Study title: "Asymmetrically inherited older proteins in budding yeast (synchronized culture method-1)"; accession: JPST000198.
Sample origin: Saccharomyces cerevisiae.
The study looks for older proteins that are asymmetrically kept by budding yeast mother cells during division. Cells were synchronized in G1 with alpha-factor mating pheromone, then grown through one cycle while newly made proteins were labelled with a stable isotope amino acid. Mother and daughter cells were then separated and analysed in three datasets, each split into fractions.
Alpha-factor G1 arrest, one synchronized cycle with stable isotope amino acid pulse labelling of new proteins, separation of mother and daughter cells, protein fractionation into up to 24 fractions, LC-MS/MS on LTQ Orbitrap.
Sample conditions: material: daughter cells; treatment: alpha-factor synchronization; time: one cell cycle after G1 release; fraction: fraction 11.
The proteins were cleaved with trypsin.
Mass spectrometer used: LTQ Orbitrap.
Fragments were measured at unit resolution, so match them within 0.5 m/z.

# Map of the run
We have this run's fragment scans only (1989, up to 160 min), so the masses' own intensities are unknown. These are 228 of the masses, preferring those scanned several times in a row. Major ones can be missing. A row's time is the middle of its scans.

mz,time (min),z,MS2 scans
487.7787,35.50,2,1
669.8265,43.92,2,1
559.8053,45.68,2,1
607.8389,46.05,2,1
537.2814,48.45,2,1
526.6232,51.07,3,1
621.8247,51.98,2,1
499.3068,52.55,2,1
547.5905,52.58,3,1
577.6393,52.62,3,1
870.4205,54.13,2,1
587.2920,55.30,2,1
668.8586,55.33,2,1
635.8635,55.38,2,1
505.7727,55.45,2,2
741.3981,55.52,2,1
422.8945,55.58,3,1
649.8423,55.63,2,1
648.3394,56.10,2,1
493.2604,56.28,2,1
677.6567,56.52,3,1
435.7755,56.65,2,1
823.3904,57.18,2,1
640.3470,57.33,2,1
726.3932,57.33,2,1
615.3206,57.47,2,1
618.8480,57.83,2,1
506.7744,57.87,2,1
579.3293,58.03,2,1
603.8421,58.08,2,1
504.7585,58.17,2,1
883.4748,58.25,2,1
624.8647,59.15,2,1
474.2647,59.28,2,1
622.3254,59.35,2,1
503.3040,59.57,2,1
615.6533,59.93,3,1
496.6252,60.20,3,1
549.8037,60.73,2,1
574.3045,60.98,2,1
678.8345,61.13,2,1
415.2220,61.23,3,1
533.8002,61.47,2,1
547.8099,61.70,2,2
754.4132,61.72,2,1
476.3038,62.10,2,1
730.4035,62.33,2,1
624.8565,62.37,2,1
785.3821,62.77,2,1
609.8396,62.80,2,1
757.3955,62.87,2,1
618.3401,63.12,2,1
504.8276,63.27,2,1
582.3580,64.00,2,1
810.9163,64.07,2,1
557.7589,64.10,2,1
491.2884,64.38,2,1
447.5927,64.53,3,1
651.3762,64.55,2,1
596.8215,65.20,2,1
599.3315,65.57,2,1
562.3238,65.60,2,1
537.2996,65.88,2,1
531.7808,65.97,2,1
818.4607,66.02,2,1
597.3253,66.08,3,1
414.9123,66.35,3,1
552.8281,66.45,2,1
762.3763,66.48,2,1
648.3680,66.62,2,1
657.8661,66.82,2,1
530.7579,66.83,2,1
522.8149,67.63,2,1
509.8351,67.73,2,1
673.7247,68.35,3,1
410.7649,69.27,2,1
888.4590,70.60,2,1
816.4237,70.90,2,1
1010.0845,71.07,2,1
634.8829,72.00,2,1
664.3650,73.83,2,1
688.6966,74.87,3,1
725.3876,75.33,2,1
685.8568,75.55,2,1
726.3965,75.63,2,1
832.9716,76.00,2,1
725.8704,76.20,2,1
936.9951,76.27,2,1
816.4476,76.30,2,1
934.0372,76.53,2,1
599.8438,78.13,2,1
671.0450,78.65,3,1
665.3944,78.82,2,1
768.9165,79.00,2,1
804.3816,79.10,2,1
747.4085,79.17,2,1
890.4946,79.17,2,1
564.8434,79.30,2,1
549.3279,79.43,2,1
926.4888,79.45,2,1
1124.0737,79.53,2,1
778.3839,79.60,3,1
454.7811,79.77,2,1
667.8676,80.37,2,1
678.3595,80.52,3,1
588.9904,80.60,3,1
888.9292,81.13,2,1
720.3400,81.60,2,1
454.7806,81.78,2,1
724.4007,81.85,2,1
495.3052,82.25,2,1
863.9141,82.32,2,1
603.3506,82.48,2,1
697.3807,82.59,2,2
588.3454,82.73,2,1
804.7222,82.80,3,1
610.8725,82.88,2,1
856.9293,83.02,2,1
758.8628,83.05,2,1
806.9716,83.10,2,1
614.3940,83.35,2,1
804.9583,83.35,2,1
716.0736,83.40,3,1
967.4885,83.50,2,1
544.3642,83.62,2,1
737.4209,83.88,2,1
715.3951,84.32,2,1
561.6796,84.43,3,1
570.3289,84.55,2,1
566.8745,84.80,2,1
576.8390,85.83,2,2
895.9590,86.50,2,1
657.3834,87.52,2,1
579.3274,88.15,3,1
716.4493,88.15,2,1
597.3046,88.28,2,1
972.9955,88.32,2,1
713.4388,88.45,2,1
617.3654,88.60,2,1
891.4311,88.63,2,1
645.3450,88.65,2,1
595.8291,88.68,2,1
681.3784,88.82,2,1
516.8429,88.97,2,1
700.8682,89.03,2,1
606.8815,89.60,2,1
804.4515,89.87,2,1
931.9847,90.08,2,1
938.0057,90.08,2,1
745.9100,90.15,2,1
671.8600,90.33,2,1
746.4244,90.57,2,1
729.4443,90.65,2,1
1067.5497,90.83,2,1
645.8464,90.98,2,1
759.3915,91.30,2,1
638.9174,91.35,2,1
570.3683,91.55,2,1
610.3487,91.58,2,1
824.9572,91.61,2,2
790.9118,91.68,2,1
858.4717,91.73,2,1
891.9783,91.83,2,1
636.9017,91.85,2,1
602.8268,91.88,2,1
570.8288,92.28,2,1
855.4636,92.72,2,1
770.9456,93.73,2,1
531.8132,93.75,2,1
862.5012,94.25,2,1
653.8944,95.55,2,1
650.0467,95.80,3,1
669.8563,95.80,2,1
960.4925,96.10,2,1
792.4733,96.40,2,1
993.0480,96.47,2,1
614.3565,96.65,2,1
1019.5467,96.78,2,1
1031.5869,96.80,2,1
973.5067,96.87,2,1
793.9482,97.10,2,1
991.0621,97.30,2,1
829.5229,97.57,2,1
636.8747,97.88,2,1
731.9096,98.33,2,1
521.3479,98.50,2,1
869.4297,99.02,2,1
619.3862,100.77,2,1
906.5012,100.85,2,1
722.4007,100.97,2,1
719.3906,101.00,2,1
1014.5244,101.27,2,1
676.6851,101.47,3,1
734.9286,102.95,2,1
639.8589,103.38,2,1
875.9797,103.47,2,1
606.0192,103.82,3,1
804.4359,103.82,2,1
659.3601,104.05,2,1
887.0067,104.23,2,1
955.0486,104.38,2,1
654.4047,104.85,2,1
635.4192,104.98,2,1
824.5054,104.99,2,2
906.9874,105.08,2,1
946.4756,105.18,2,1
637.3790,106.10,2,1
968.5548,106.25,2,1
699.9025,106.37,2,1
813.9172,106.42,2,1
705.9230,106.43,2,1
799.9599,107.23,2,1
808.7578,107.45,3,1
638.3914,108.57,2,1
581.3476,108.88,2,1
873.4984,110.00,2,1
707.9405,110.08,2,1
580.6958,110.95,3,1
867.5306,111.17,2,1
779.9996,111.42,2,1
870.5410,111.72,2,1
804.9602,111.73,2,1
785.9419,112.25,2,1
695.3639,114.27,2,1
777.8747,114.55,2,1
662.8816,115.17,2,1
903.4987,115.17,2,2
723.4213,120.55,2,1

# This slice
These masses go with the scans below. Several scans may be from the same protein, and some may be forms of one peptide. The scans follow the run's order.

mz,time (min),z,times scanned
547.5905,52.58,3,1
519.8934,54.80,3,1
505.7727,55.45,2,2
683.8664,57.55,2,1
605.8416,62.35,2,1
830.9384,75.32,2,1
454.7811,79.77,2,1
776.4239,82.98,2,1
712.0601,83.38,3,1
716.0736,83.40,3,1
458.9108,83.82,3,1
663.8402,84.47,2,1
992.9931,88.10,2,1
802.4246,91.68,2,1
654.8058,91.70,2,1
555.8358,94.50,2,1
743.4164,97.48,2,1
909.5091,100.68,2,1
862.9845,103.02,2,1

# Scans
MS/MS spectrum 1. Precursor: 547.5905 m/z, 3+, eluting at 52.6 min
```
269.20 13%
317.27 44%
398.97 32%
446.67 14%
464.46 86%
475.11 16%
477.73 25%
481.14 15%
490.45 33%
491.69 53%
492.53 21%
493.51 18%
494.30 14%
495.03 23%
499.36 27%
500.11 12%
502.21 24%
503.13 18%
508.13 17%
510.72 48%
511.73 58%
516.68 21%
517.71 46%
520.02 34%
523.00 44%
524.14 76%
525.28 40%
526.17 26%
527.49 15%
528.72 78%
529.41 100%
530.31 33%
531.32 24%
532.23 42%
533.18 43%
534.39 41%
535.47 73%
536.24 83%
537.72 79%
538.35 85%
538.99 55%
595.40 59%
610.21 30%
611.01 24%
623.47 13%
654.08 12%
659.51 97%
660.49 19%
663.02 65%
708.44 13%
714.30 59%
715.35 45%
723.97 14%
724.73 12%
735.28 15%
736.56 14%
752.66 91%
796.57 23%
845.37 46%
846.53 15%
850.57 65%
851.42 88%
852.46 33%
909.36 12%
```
Peak assignments:
317.27: y3
398.97: y7 2+
464.46: y8 2+
491.69: b8 2+
502.21: y13 3+
528.72: y9 2+
610.21: y10 2+
659.51: y6
660.49: y6 13C
663.02: b11 2+
714.30: b6
723.97: y12 2+
752.66: y13 2+
796.57: y7
845.37: b7
846.53: b7 13C
Likeliest peptide: HGQVYEMHLNDAAR
P(correct): 99%
Next best: none
Source protein: Aminodeoxychorismate synthase (ABZ1, P37254)

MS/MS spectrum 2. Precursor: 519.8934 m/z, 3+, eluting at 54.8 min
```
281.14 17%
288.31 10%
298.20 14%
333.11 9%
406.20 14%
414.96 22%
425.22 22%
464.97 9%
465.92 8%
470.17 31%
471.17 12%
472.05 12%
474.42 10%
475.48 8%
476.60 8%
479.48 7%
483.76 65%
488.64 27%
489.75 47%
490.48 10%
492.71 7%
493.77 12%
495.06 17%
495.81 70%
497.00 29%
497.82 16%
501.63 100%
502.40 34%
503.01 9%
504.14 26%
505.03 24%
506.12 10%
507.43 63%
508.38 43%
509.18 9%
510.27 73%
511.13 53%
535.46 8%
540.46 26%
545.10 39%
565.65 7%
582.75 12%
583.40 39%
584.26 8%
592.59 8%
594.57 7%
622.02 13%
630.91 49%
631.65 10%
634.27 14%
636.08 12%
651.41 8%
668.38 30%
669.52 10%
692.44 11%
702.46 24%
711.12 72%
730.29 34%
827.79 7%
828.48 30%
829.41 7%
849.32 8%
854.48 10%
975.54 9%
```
Peak assignments:
288.31: y2
298.20: b2
414.96: y6 2+
425.22: y3
470.17: b4
471.17: b4 13C
474.42: y11 3+
479.48: y7-H2O 2+
488.64: y7 2+
540.46: y4
545.10: y8 2+
583.40: b5
584.26: b5 13C
630.91: y10 2+
636.08: b10 2+
651.41: y5-NH3
668.38: y5
669.52: y5 13C
692.44: b11 2+
711.12: y11 2+
730.29: b6
828.48: y6
829.41: y6 13C
975.54: y7
Likeliest peptide: HC[+57.0215]GDIFC[+57.0215]QDHLR
P(correct): 99%
Next best: none
Source protein: Glutamine sensor PIB2 (PIB2, P53191)

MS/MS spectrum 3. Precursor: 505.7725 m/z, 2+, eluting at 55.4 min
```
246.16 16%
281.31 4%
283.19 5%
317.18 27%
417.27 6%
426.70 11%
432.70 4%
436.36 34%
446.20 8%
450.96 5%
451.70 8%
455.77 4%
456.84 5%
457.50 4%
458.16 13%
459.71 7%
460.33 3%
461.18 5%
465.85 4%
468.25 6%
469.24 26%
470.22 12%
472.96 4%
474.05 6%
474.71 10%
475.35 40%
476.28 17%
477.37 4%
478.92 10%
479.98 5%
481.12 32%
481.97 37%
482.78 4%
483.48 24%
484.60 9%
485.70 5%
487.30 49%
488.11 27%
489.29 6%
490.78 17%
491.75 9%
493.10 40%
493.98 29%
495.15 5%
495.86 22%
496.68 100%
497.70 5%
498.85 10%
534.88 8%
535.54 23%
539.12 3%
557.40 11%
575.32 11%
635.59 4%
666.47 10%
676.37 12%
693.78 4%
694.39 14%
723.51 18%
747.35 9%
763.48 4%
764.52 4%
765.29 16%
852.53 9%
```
Peak assignments:
246.16: y2 or a3
317.18: a4
496.68: precursor-H2O 2+
666.47: y6
747.35: b8-H2O
765.29: b8
Likeliest peptide: SGEAGILHAR
P(correct): 85%
Next best: none
Source protein: Actin-regulating kinase PRK1 (PRK1, P40494)

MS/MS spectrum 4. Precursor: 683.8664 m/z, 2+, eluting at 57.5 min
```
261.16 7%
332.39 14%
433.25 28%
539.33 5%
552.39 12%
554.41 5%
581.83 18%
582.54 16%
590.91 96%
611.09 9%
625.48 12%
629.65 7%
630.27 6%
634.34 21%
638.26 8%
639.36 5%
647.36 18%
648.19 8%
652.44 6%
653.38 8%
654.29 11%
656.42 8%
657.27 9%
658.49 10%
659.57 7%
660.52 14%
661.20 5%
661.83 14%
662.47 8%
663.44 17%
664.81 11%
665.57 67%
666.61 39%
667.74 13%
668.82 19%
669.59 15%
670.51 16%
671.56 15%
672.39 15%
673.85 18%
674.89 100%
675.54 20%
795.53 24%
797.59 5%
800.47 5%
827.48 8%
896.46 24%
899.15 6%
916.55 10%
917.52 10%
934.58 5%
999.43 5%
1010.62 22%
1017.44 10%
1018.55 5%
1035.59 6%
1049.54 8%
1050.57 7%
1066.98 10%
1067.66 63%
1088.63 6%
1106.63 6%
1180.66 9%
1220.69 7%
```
Peak assignments:
552.39: y5
554.41: b6-H2O
590.91: y11 2+
634.34: y12 2+
662.47: y6-H2O
663.44: y6-NH3
670.51: b7-NH3
674.89: precursor-H2O 2+
795.53: y7
797.59: b8-H2O
896.46: y8
1010.62: y9
1049.54: y10-H2O
1067.66: y10
1180.66: y11
Likeliest peptide: VSIGNTDQLTANK[+6.0201]
P(correct): 99%
Next best: none
Source protein: ATP-dependent RNA helicase DBP3 (DBP3, P20447)

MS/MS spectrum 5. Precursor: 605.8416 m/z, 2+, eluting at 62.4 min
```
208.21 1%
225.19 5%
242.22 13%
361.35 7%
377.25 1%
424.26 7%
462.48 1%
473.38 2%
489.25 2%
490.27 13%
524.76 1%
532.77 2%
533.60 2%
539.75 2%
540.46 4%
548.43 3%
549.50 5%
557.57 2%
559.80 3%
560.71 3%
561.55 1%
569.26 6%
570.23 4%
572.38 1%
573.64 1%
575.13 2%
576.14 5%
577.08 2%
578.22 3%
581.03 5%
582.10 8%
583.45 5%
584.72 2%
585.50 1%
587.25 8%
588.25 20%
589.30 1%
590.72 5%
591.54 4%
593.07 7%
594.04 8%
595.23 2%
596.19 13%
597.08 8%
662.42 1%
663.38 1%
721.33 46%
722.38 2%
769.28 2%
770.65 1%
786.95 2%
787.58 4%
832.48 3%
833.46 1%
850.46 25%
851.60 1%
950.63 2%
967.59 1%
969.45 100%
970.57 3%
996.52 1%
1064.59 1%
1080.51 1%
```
Peak assignments:
361.35: a4
Likeliest peptide: LFAGC[+57.0215]LKVFR
P(correct): 65%
Next best: none
Source protein: Putative uncharacterized protein YLR339C (YLR339C, O94085), if the peptide is right

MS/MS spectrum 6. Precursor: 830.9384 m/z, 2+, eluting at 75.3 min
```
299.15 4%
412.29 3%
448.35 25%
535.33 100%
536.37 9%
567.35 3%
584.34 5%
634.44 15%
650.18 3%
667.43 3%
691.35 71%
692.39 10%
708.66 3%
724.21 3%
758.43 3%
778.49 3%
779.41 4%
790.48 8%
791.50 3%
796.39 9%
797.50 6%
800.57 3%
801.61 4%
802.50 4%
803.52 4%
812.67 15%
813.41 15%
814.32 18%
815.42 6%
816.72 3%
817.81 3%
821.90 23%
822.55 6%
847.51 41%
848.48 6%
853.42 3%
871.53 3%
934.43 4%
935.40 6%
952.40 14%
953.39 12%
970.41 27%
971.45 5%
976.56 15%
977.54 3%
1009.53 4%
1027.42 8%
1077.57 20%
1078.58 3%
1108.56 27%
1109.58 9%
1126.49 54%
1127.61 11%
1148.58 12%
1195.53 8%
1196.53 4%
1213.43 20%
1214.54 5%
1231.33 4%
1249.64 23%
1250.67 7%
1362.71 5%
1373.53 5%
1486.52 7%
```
Peak assignments:
299.15: b3
412.29: b4
448.35: y3
535.33: y4
536.37: y4 13C
567.35: b6-NH3
584.34: b6
634.44: y5
667.43: b7-H2O
691.35: y6
692.39: y6 13C
790.48: y7
791.50: y7 13C
796.39: b8-H2O
814.32: b8
815.42: b8 13C
821.90: precursor-H2O 2+
847.51: y8
848.48: y8 13C
853.42: b9-H2O
871.53: b9
952.40: b10-H2O
970.41: b10
971.45: b10 13C
976.56: y9
977.54: y9 13C
1009.53: b11-H2O
1027.42: b11
1077.57: y10
1078.58: y10 13C
1108.56: b12-H2O
1126.49: b12
1127.61: b12 13C
1148.58: y11
1195.53: b13-H2O
1213.43: b13
1214.54: b13 13C
1249.64: y12
1250.67: y12 13C
1362.71: y13
1373.53: b14
Likeliest peptide: LNAITATEGVGVSC[+57.0215]IR
P(correct): 99%
Next best: none
Source protein: Folic acid synthesis protein FOL1 (FOL1, P53848)

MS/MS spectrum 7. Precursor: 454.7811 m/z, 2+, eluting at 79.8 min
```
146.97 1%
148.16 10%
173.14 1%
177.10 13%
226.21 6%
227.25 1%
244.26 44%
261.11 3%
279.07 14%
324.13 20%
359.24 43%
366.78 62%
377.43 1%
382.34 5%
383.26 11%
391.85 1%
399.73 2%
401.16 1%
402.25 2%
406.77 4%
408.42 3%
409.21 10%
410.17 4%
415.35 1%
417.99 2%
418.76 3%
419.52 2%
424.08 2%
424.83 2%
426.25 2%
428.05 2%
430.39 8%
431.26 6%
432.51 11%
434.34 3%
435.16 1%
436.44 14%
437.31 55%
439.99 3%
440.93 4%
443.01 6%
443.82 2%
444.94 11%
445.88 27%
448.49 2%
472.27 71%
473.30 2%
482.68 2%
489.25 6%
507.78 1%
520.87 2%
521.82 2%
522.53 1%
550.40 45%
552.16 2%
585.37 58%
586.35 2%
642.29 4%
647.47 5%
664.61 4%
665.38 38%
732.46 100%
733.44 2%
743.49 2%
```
Peak assignments:
226.21: y2-H2O
244.26: y2
261.11: b2
424.08: b3
445.88: precursor-H2O 2+
647.47: b5-H2O
665.38: b5
Likeliest peptide: FIYKLPK
P(correct): 30%
Next best: none
Source protein: Uncharacterized protein RSN1 (RSN1, Q03516), if the peptide is right

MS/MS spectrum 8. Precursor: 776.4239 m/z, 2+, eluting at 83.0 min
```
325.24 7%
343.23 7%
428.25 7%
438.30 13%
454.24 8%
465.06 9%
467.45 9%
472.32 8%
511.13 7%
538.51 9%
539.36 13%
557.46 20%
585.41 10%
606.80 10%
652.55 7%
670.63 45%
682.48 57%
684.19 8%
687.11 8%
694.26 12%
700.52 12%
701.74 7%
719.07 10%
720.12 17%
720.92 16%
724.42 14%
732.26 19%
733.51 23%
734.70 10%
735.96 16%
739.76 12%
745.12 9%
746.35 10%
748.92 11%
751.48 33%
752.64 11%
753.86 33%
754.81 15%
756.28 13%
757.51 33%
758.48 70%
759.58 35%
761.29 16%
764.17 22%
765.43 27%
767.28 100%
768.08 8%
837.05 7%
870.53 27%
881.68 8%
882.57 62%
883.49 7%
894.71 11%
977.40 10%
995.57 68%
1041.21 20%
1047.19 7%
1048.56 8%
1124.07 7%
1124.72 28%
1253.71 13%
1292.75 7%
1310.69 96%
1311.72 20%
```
Peak assignments:
428.25: b4
438.30: y4
539.36: b5-H2O
557.46: b5
585.41: y5
652.55: b6-H2O
670.63: b6
682.48: y6
720.12: y13 2+
751.48: b7-H2O
752.64: b7-H2O 13C
765.43: y7-H2O
767.28: precursor-H2O 2+
870.53: b8
882.57: y8
883.49: y8 13C
995.57: y9
1124.72: y10
1253.71: y11
1292.75: y12-H2O
1310.69: y12
1311.72: y12 13C
Likeliest peptide: LKGEELVTPFGSFK
P(correct): 99%
Next best: none
Source protein: Prenylated Rab acceptor 1 (YIP3, P53633)

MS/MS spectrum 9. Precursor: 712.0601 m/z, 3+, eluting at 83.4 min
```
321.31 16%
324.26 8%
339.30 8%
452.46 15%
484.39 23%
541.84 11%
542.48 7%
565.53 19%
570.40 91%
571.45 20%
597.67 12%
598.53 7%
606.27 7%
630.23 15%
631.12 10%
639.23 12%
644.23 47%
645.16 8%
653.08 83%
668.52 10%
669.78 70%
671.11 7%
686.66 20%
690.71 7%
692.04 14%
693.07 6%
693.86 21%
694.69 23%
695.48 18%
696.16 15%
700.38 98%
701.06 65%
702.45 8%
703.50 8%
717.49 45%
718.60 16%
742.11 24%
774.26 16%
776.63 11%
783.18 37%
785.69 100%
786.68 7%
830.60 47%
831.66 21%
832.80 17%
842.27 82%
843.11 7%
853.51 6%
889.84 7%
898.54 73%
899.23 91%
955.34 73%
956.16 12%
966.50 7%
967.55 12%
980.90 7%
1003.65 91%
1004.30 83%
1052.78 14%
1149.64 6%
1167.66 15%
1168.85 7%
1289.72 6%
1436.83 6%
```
Peak assignments:
321.31: b3-H2O
339.30: b3
452.46: b4
484.39: y8 2+
541.84: y9 2+
565.53: b5
570.40: y5
571.45: y5 13C
606.27: y10 2+
653.08: b12 2+
669.78: y18 3+
671.11: y11 2+
700.38: b13-H2O 2+ or y6-NH3
717.49: y6
718.60: y6 13C
742.11: y13 2+
774.26: b14-H2O 2+
776.63: b8-H2O or y14-H2O 2+
783.18: b14 2+
785.69: y14 2+
830.60: y7
842.27: y15 2+
898.54: y16 2+
955.34: y17 2+
967.55: y8
980.90: b18 2+
1003.65: y18 2+
1052.78: b10
1149.64: b11-H2O
1167.66: b11
1168.85: b11 13C
Likeliest peptide: KPILISAAEEDHIFPANLR
P(correct): 99%
Next best: none
Source protein: Protein AIM2 (AIM2, P39721)

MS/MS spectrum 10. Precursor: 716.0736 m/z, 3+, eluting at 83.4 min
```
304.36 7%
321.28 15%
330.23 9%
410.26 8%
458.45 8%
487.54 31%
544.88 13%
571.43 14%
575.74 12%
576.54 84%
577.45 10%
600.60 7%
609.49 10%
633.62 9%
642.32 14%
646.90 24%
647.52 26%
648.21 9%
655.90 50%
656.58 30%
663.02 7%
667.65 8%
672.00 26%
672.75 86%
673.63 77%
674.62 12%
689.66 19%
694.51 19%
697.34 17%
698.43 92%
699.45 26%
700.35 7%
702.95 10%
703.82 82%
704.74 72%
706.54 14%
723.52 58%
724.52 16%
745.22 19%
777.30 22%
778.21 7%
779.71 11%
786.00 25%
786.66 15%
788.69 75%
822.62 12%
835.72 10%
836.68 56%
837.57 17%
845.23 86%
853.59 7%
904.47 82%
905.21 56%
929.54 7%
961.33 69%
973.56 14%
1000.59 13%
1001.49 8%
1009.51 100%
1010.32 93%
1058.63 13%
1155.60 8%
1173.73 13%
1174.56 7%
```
Peak assignments:
458.45: b4
487.54: y8 2+
544.88: y9 2+
571.43: b5
576.54: y5
577.45: y5 13C
600.60: y10-H2O 2+
609.49: y10 2+
655.90: b12 2+
706.54: y6-NH3
723.52: y6
724.52: y6 13C
745.22: y13 2+
777.30: b14-H2O 2+
779.71: y14-H2O 2+
786.00: b14 2+
788.69: y14 2+
836.68: y7
837.57: y7 13C
845.23: y15 2+
929.54: b9
973.56: y8
1058.63: b10
1173.73: b11
1174.56: b11 13C
Likeliest peptide: K[+6.0201]PILISAAEEDHIFPANLR[+6.0201]
P(correct): 99%
Next best: none
Source protein: Protein AIM2 (AIM2, P39721)

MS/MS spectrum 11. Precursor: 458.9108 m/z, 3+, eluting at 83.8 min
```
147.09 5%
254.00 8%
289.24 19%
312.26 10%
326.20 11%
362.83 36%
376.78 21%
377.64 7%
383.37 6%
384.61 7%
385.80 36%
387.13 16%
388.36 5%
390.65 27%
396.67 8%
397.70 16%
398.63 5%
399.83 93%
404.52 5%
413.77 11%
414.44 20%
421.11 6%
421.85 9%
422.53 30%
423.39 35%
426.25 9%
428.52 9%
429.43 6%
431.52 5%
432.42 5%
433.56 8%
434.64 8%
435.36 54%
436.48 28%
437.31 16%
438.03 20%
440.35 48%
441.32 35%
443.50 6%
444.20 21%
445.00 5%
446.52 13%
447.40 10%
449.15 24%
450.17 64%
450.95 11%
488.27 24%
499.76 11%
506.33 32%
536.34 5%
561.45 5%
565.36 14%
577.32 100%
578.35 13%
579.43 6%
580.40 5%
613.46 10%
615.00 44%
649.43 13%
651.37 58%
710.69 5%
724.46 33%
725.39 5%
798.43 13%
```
Peak assignments: -
Likeliest peptide: no reliable match

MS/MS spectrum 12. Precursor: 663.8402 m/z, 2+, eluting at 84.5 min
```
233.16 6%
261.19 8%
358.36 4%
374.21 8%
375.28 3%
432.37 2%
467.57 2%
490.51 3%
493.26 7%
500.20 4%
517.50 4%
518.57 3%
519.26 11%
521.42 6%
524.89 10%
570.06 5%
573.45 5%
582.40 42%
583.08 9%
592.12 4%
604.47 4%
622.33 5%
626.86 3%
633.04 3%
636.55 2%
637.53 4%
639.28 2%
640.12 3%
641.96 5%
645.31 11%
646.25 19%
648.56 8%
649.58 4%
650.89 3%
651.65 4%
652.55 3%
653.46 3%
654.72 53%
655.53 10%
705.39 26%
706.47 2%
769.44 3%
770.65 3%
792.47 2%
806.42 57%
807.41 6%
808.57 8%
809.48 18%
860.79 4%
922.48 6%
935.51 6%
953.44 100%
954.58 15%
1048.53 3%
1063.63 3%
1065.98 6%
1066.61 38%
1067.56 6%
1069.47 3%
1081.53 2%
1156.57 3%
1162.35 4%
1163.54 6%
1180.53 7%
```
Peak assignments:
233.16: a2
261.19: b2
374.21: b3
432.37: y3
493.26: a4
519.26: y4
521.42: b4
524.89: y9-H2O 2+
582.40: y10 2+
604.47: b5-H2O
622.33: b5
654.72: precursor-H2O 2+
705.39: y6
706.47: y6 13C
806.42: y7
807.41: y7 13C
808.57: b7
935.51: y8-H2O
953.44: y8
954.58: y8 13C
1048.53: y9-H2O
1063.63: b9-H2O
1066.61: y9
1067.56: y9 13C
1081.53: b9
1180.53: b10
Likeliest peptide: YPIFTGESWVK
P(correct): 99%
Next best: none
Source protein: Nucleoporin ASM4 (ASM4, Q05166)

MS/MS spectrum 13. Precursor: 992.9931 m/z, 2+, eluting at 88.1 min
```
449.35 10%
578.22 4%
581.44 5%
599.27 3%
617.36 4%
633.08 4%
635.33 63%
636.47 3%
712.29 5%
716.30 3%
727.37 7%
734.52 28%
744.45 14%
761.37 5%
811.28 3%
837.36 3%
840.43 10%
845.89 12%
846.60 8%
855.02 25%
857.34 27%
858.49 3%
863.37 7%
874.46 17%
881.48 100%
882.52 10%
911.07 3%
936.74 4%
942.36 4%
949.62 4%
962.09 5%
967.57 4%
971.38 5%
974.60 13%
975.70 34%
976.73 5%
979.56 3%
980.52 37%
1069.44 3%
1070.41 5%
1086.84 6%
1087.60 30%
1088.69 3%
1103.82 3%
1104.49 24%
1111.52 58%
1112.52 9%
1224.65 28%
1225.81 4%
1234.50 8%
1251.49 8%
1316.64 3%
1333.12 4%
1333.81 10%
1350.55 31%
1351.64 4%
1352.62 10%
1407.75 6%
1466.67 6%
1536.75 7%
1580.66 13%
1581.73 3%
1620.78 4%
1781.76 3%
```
Peak assignments:
449.35: y5
578.22: y6
617.36: y7-H2O
635.33: y7
636.47: y7 13C
716.30: y8-H2O
734.52: y8
744.45: b6-NH3
761.37: b6
845.89: y16-H2O 2+
855.02: y16 2+
857.34: b7-NH3
858.49: b7-NH3 13C
863.37: y9-H2O
874.46: b7
881.48: y9
882.52: y9 13C
936.74: y17 2+
980.52: y10
1087.60: b9-NH3
1088.69: b9-NH3 13C
1104.49: b9
1111.52: y11
1112.52: y11 13C
1224.65: y12
1225.81: y12 13C
1234.50: b10-NH3
1251.49: b10
1333.81: b11-NH3
1350.55: b11
1351.64: b11 13C
1352.62: y13
1407.75: b12
1466.67: y14
1536.75: b13
1580.66: y15
1581.73: y15 13C
1620.78: b14-NH3
1781.76: b16
Likeliest peptide: LYQNNQIMVFVGETGSGK
P(correct): 99%
Next best: none
Source protein: Pre-mRNA-splicing factor ATP-dependent RNA helicase PRP43 (PRP43, P53131)

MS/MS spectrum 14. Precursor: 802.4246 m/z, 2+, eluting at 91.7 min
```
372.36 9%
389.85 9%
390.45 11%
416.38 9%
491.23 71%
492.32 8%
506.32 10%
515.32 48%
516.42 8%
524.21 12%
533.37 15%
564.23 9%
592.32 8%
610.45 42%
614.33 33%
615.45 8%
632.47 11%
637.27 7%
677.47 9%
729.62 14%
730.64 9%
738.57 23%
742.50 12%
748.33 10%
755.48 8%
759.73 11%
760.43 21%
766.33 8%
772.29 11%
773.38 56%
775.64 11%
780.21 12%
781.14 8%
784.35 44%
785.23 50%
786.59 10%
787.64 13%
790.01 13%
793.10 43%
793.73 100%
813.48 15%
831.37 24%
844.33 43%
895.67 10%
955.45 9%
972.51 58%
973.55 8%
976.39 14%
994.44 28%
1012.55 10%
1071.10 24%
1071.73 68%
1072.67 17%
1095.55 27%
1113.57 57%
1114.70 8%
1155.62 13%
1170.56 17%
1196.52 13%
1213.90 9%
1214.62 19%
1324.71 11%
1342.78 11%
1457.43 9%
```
Peak assignments:
515.32: b6-H2O
516.42: b6-H2O 13C
533.37: b6
592.32: y5-H2O
610.45: y5
614.33: b7-H2O
615.45: b7-H2O 13C
632.47: b7
738.57: y13 2+
760.43: b8
773.38: y6
793.73: precursor-H2O 2+
813.48: b9-H2O
831.37: b9
844.33: y7
955.45: y8-NH3
972.51: y8
973.55: y8 13C
976.39: b10-H2O
994.44: b10
1071.73: y9
1072.67: y9 13C
1170.56: y10
Likeliest peptide: GAFGTVVQAYLTQDK[+6.0201]
P(correct): 98%
Next best: none
Source protein: Protein kinase MCK1 (MCK1, P21965)

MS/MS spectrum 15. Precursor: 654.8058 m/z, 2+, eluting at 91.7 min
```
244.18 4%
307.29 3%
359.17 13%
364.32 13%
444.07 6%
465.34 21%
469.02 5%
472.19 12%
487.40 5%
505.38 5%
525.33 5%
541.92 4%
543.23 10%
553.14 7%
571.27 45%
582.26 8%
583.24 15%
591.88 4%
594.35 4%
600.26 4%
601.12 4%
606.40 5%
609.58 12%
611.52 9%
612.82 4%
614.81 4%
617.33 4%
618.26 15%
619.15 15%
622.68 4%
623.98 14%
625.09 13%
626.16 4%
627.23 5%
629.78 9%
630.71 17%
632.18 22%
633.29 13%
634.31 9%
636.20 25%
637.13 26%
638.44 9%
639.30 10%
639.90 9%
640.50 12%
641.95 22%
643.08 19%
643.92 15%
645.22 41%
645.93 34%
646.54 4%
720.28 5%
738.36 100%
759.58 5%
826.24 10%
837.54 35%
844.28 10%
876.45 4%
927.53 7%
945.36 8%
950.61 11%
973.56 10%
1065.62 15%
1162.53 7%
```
Peak assignments:
244.18: b2
307.29: y2
359.17: b3
364.32: y3
465.34: y4
472.19: b4
571.27: b5
640.50: b6-H2O
645.93: precursor-H2O 2+
720.28: y6-H2O
738.36: y6
837.54: y7
844.28: b7
927.53: b8-H2O
945.36: b8
950.61: y8
1065.62: y9
1162.53: b10
Likeliest peptide: GWDLVSWTGC[+57.0215]K
P(correct): 99%
Next best: none
Source protein: Protein SST2 (SST2, P11972)

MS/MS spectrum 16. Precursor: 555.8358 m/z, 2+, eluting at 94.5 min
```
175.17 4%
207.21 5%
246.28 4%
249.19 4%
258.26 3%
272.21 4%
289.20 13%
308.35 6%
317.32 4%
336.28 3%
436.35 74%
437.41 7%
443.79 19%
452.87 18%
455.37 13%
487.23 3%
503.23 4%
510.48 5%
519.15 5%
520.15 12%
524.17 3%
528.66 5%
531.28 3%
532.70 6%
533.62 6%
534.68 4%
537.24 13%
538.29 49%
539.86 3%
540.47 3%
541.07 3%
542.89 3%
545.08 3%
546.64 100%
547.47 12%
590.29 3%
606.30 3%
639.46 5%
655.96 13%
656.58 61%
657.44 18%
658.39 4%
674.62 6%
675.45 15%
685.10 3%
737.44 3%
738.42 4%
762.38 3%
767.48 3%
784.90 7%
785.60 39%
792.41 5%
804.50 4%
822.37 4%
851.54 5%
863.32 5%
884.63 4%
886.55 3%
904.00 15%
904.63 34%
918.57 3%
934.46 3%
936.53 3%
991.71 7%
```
Peak assignments: -
Likeliest peptide: unassigned

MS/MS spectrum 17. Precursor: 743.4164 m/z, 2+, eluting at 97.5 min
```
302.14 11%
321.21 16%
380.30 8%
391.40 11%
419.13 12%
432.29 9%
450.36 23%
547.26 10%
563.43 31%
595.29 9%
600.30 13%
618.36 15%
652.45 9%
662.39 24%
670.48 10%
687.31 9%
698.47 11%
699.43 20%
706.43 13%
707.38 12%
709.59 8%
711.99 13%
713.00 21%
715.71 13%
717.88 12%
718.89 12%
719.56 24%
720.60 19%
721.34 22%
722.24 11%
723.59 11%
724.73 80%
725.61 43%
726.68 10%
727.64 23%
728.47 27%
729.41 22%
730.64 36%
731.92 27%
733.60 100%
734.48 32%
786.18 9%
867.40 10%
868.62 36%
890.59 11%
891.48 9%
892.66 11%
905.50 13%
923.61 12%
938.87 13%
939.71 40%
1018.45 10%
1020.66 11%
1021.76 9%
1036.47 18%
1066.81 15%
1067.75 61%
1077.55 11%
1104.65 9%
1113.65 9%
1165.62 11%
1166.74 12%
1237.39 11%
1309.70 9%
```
Peak assignments:
302.14: b3-H2O
391.40: a4
547.26: b5
600.30: b6-H2O
618.36: b6
868.62: y8
939.71: y9
1067.75: y10
1166.74: y11
Likeliest peptide: FTAVQALSVIESSK[+6.0201]
P(correct): 55%
Next best: none
Source protein: RNA cytidine acetyltransferase (KRE33, P53914), if the peptide is right

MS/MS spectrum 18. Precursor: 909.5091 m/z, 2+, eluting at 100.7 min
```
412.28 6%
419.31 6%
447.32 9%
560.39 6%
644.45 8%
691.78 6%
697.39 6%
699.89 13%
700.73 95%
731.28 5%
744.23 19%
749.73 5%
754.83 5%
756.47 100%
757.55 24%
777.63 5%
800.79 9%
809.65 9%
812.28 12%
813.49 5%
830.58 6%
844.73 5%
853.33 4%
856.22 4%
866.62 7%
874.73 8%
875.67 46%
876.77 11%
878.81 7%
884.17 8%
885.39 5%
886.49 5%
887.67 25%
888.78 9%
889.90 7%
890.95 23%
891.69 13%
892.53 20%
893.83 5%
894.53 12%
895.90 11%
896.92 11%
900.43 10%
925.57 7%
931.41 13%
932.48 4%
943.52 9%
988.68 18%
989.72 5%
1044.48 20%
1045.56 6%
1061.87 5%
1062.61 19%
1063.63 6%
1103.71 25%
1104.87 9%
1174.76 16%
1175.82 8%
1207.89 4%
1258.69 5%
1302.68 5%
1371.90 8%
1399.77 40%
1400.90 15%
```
Peak assignments:
419.31: b4
644.45: b6
697.39: b7-H2O
700.73: y13 2+
744.23: y14 2+
809.65: y15 2+
875.67: y8
876.77: y8 13C
900.43: precursor-H2O 2+
925.57: b9-H2O
943.52: b9
988.68: y9
989.72: y9 13C
1103.71: y10
1104.87: y10 13C
1174.76: y11
1175.82: y11 13C
1302.68: y12
1399.77: y13
1400.90: y13 13C
Likeliest peptide: ISMSPQADILPVINSVK[+6.0201]
P(correct): 98%
Next best: none
Source protein: Protein HIR2 (HIR2, P32480)

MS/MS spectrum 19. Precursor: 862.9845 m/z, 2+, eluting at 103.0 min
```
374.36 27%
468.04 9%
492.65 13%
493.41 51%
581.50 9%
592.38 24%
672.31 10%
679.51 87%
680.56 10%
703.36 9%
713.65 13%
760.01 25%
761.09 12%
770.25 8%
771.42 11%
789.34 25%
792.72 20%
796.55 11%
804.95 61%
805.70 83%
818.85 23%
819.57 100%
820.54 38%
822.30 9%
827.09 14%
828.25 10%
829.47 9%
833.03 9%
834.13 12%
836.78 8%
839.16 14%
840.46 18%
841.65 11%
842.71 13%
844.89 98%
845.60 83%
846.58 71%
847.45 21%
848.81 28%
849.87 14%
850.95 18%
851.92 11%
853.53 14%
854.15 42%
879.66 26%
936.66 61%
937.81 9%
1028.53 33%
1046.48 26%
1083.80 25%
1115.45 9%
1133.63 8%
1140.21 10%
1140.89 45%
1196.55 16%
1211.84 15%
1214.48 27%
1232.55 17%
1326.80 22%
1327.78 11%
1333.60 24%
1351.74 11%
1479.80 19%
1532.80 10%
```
Peak assignments:
493.41: y4
592.38: y5
679.51: y6
680.56: y6 13C
713.65: y14 2+
770.25: y15 2+
771.42: b8-H2O
789.34: b8
792.72: y7
854.15: precursor-H2O 2+
879.66: y8
936.66: y9
937.81: y9 13C
1028.53: b11-H2O
1046.48: b11
1083.80: y10
1133.63: b12
1140.89: y11
1211.84: y12
1232.55: b13
1326.80: y13
Likeliest peptide: VSIVDAGFGSISVLQAR[+6.0201]
P(correct): 99%
Next best: none
Source protein: Pro-apoptotic serine protease NMA111 (NMA111, P53920)

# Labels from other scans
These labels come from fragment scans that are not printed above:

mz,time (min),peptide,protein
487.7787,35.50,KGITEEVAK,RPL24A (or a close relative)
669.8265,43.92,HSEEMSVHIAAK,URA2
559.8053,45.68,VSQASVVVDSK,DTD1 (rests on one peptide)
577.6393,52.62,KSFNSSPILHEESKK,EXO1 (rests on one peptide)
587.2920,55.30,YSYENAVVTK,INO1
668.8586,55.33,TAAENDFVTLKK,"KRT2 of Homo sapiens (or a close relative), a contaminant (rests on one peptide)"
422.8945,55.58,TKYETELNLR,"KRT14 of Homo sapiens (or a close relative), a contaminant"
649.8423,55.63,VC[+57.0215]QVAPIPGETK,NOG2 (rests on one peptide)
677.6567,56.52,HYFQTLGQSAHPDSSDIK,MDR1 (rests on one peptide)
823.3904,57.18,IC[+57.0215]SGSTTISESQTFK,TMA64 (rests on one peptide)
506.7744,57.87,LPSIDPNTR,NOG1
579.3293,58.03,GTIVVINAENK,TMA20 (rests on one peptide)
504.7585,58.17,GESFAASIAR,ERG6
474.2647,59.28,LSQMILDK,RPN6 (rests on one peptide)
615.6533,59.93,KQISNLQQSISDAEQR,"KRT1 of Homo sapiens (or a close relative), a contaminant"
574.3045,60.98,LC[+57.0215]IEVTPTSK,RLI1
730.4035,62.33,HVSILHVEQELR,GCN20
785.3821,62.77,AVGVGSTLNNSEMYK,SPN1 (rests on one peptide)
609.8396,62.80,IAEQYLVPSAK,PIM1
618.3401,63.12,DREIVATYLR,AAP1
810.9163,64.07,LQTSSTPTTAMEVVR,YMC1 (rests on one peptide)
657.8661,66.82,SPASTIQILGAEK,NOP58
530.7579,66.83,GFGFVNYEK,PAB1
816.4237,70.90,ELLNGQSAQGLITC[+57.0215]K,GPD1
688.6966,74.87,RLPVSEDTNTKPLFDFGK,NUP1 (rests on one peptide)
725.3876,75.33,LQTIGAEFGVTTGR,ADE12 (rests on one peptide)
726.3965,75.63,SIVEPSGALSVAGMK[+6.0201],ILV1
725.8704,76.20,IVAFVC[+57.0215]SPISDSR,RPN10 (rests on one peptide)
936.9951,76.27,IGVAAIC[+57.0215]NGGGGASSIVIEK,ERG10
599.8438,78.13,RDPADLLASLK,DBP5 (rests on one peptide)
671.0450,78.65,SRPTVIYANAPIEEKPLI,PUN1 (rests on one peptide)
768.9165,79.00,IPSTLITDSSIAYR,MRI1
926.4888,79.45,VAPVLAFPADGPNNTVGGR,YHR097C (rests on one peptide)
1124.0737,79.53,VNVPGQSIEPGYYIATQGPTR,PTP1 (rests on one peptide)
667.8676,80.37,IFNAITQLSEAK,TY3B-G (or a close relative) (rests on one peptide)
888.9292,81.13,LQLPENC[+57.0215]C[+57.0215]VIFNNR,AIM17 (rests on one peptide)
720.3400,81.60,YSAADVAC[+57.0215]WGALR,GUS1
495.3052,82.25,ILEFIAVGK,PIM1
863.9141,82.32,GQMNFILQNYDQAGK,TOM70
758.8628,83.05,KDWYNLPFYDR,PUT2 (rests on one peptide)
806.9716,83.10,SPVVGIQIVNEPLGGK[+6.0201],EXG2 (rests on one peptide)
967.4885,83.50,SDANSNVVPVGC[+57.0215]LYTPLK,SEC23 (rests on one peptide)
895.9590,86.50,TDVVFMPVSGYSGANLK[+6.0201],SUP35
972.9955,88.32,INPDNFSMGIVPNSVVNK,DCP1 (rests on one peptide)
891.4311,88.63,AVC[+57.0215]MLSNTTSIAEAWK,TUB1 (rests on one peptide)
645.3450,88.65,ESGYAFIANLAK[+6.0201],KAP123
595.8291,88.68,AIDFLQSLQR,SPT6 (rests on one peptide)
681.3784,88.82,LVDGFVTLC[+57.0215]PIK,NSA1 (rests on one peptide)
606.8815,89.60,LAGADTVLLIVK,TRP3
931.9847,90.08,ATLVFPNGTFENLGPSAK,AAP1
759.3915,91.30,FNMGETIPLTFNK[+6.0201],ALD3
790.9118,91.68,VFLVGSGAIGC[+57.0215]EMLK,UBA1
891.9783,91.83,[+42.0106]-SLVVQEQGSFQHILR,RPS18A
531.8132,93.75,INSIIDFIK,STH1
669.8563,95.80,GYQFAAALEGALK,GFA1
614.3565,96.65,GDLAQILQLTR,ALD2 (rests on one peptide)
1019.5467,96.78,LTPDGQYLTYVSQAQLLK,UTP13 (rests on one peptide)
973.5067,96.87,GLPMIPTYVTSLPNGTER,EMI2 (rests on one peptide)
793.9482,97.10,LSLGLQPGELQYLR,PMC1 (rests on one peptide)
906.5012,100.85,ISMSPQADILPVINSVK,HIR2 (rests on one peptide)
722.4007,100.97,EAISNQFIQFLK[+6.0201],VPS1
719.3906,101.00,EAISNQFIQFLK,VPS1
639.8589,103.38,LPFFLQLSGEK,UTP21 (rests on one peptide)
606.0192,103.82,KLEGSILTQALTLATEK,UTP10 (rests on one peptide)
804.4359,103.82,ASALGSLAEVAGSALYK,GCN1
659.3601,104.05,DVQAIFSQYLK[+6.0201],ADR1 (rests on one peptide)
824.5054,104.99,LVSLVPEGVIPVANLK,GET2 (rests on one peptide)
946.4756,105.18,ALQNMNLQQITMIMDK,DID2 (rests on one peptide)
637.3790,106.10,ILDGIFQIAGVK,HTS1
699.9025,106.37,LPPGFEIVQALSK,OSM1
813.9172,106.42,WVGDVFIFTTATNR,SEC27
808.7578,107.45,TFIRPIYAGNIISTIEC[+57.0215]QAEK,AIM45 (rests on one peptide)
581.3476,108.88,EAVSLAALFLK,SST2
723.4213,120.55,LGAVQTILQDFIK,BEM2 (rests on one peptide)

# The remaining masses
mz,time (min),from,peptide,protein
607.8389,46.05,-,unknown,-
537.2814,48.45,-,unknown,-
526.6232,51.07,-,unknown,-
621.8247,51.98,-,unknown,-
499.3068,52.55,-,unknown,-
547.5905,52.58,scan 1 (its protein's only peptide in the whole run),HGQVYEMHLNDAAR,ABZ1 (rests on one peptide)
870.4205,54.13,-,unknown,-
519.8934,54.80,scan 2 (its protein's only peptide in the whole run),HC[+57.0215]GDIFC[+57.0215]QDHLR,PIB2 (rests on one peptide)
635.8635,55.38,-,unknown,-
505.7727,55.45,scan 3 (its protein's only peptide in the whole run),SGEAGILHAR,PRK1 (rests on one peptide)
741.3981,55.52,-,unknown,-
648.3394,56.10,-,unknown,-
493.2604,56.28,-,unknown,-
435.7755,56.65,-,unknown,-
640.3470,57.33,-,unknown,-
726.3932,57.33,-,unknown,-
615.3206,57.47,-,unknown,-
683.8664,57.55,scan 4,VSIGNTDQLTANK[+6.0201],DBP3
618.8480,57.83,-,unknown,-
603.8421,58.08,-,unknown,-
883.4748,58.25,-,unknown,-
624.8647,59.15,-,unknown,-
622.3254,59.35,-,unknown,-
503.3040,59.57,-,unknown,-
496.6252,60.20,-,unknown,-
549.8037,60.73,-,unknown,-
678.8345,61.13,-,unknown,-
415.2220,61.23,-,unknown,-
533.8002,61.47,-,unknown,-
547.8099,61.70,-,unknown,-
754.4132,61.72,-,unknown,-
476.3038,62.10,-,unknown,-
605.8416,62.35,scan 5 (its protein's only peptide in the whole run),LFAGC[+57.0215]LKVFR (uncertain),"YLR339C, if the peptide is right (rests on one peptide)"
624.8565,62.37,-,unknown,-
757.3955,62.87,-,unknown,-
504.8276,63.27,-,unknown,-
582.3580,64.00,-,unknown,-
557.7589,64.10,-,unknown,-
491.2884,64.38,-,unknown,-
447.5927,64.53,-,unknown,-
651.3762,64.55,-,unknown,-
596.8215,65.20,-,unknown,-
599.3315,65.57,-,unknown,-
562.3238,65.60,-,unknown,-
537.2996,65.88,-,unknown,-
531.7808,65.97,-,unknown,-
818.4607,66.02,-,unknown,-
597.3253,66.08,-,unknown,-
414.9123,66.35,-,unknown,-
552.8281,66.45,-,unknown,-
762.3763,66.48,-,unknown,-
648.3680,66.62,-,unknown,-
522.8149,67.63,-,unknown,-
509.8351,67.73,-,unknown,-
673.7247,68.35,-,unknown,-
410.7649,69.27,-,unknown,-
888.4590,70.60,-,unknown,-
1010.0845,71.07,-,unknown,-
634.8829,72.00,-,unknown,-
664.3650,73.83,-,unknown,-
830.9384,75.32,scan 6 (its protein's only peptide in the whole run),LNAITATEGVGVSC[+57.0215]IR,FOL1 (rests on one peptide)
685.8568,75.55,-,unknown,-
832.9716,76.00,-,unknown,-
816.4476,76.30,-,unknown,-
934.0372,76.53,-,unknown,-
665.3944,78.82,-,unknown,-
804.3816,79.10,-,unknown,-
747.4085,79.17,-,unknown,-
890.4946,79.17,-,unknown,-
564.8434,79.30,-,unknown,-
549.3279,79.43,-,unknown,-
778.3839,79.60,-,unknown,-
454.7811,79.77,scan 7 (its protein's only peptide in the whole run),FIYKLPK (only a guess),"RSN1, if the peptide is right (rests on one peptide)"
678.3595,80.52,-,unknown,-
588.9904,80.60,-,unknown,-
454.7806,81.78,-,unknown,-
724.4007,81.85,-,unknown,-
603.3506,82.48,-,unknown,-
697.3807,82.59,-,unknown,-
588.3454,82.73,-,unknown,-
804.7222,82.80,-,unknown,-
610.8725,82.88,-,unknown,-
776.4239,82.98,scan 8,LKGEELVTPFGSFK,YIP3
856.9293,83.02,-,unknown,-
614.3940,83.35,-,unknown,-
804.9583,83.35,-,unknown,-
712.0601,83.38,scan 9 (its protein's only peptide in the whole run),KPILISAAEEDHIFPANLR,AIM2 (rests on one peptide)
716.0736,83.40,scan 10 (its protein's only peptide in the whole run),K[+6.0201]PILISAAEEDHIFPANLR[+6.0201],AIM2 (rests on one peptide)
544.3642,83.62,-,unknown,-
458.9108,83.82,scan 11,unknown,-
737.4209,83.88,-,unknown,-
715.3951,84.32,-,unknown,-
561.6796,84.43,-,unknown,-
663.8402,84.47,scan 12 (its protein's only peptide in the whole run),YPIFTGESWVK,ASM4 (rests on one peptide)
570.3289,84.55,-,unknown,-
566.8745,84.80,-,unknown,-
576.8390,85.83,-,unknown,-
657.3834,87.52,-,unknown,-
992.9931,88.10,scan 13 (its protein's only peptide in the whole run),LYQNNQIMVFVGETGSGK,PRP43 (rests on one peptide)
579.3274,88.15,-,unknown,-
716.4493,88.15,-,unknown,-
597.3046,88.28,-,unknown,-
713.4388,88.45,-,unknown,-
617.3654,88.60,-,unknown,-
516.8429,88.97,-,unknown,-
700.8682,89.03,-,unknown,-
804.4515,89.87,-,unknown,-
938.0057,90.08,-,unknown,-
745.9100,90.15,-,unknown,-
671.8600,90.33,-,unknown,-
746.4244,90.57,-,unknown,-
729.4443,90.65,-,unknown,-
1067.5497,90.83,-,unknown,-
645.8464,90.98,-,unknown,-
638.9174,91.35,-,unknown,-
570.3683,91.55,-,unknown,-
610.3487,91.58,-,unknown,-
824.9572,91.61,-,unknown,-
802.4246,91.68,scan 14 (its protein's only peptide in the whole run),GAFGTVVQAYLTQDK[+6.0201],MCK1 (rests on one peptide)
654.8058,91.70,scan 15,GWDLVSWTGC[+57.0215]K,SST2
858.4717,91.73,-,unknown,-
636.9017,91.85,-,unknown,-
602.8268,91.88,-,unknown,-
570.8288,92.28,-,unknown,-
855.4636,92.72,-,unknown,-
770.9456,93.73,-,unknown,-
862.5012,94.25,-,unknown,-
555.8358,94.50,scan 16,unknown,-
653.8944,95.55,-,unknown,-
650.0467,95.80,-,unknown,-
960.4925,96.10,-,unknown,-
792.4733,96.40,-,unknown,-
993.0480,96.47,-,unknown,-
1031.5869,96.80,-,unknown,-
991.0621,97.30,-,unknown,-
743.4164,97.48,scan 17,FTAVQALSVIESSK[+6.0201] (uncertain),"KRE33, if the peptide is right"
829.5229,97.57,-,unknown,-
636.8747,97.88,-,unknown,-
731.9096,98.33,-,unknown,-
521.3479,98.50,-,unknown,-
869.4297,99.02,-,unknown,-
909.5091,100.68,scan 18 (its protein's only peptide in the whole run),ISMSPQADILPVINSVK[+6.0201],HIR2 (rests on one peptide)
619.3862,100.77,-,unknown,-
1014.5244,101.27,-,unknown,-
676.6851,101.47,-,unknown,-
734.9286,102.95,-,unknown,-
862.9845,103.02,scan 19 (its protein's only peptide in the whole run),VSIVDAGFGSISVLQAR[+6.0201],NMA111 (rests on one peptide)
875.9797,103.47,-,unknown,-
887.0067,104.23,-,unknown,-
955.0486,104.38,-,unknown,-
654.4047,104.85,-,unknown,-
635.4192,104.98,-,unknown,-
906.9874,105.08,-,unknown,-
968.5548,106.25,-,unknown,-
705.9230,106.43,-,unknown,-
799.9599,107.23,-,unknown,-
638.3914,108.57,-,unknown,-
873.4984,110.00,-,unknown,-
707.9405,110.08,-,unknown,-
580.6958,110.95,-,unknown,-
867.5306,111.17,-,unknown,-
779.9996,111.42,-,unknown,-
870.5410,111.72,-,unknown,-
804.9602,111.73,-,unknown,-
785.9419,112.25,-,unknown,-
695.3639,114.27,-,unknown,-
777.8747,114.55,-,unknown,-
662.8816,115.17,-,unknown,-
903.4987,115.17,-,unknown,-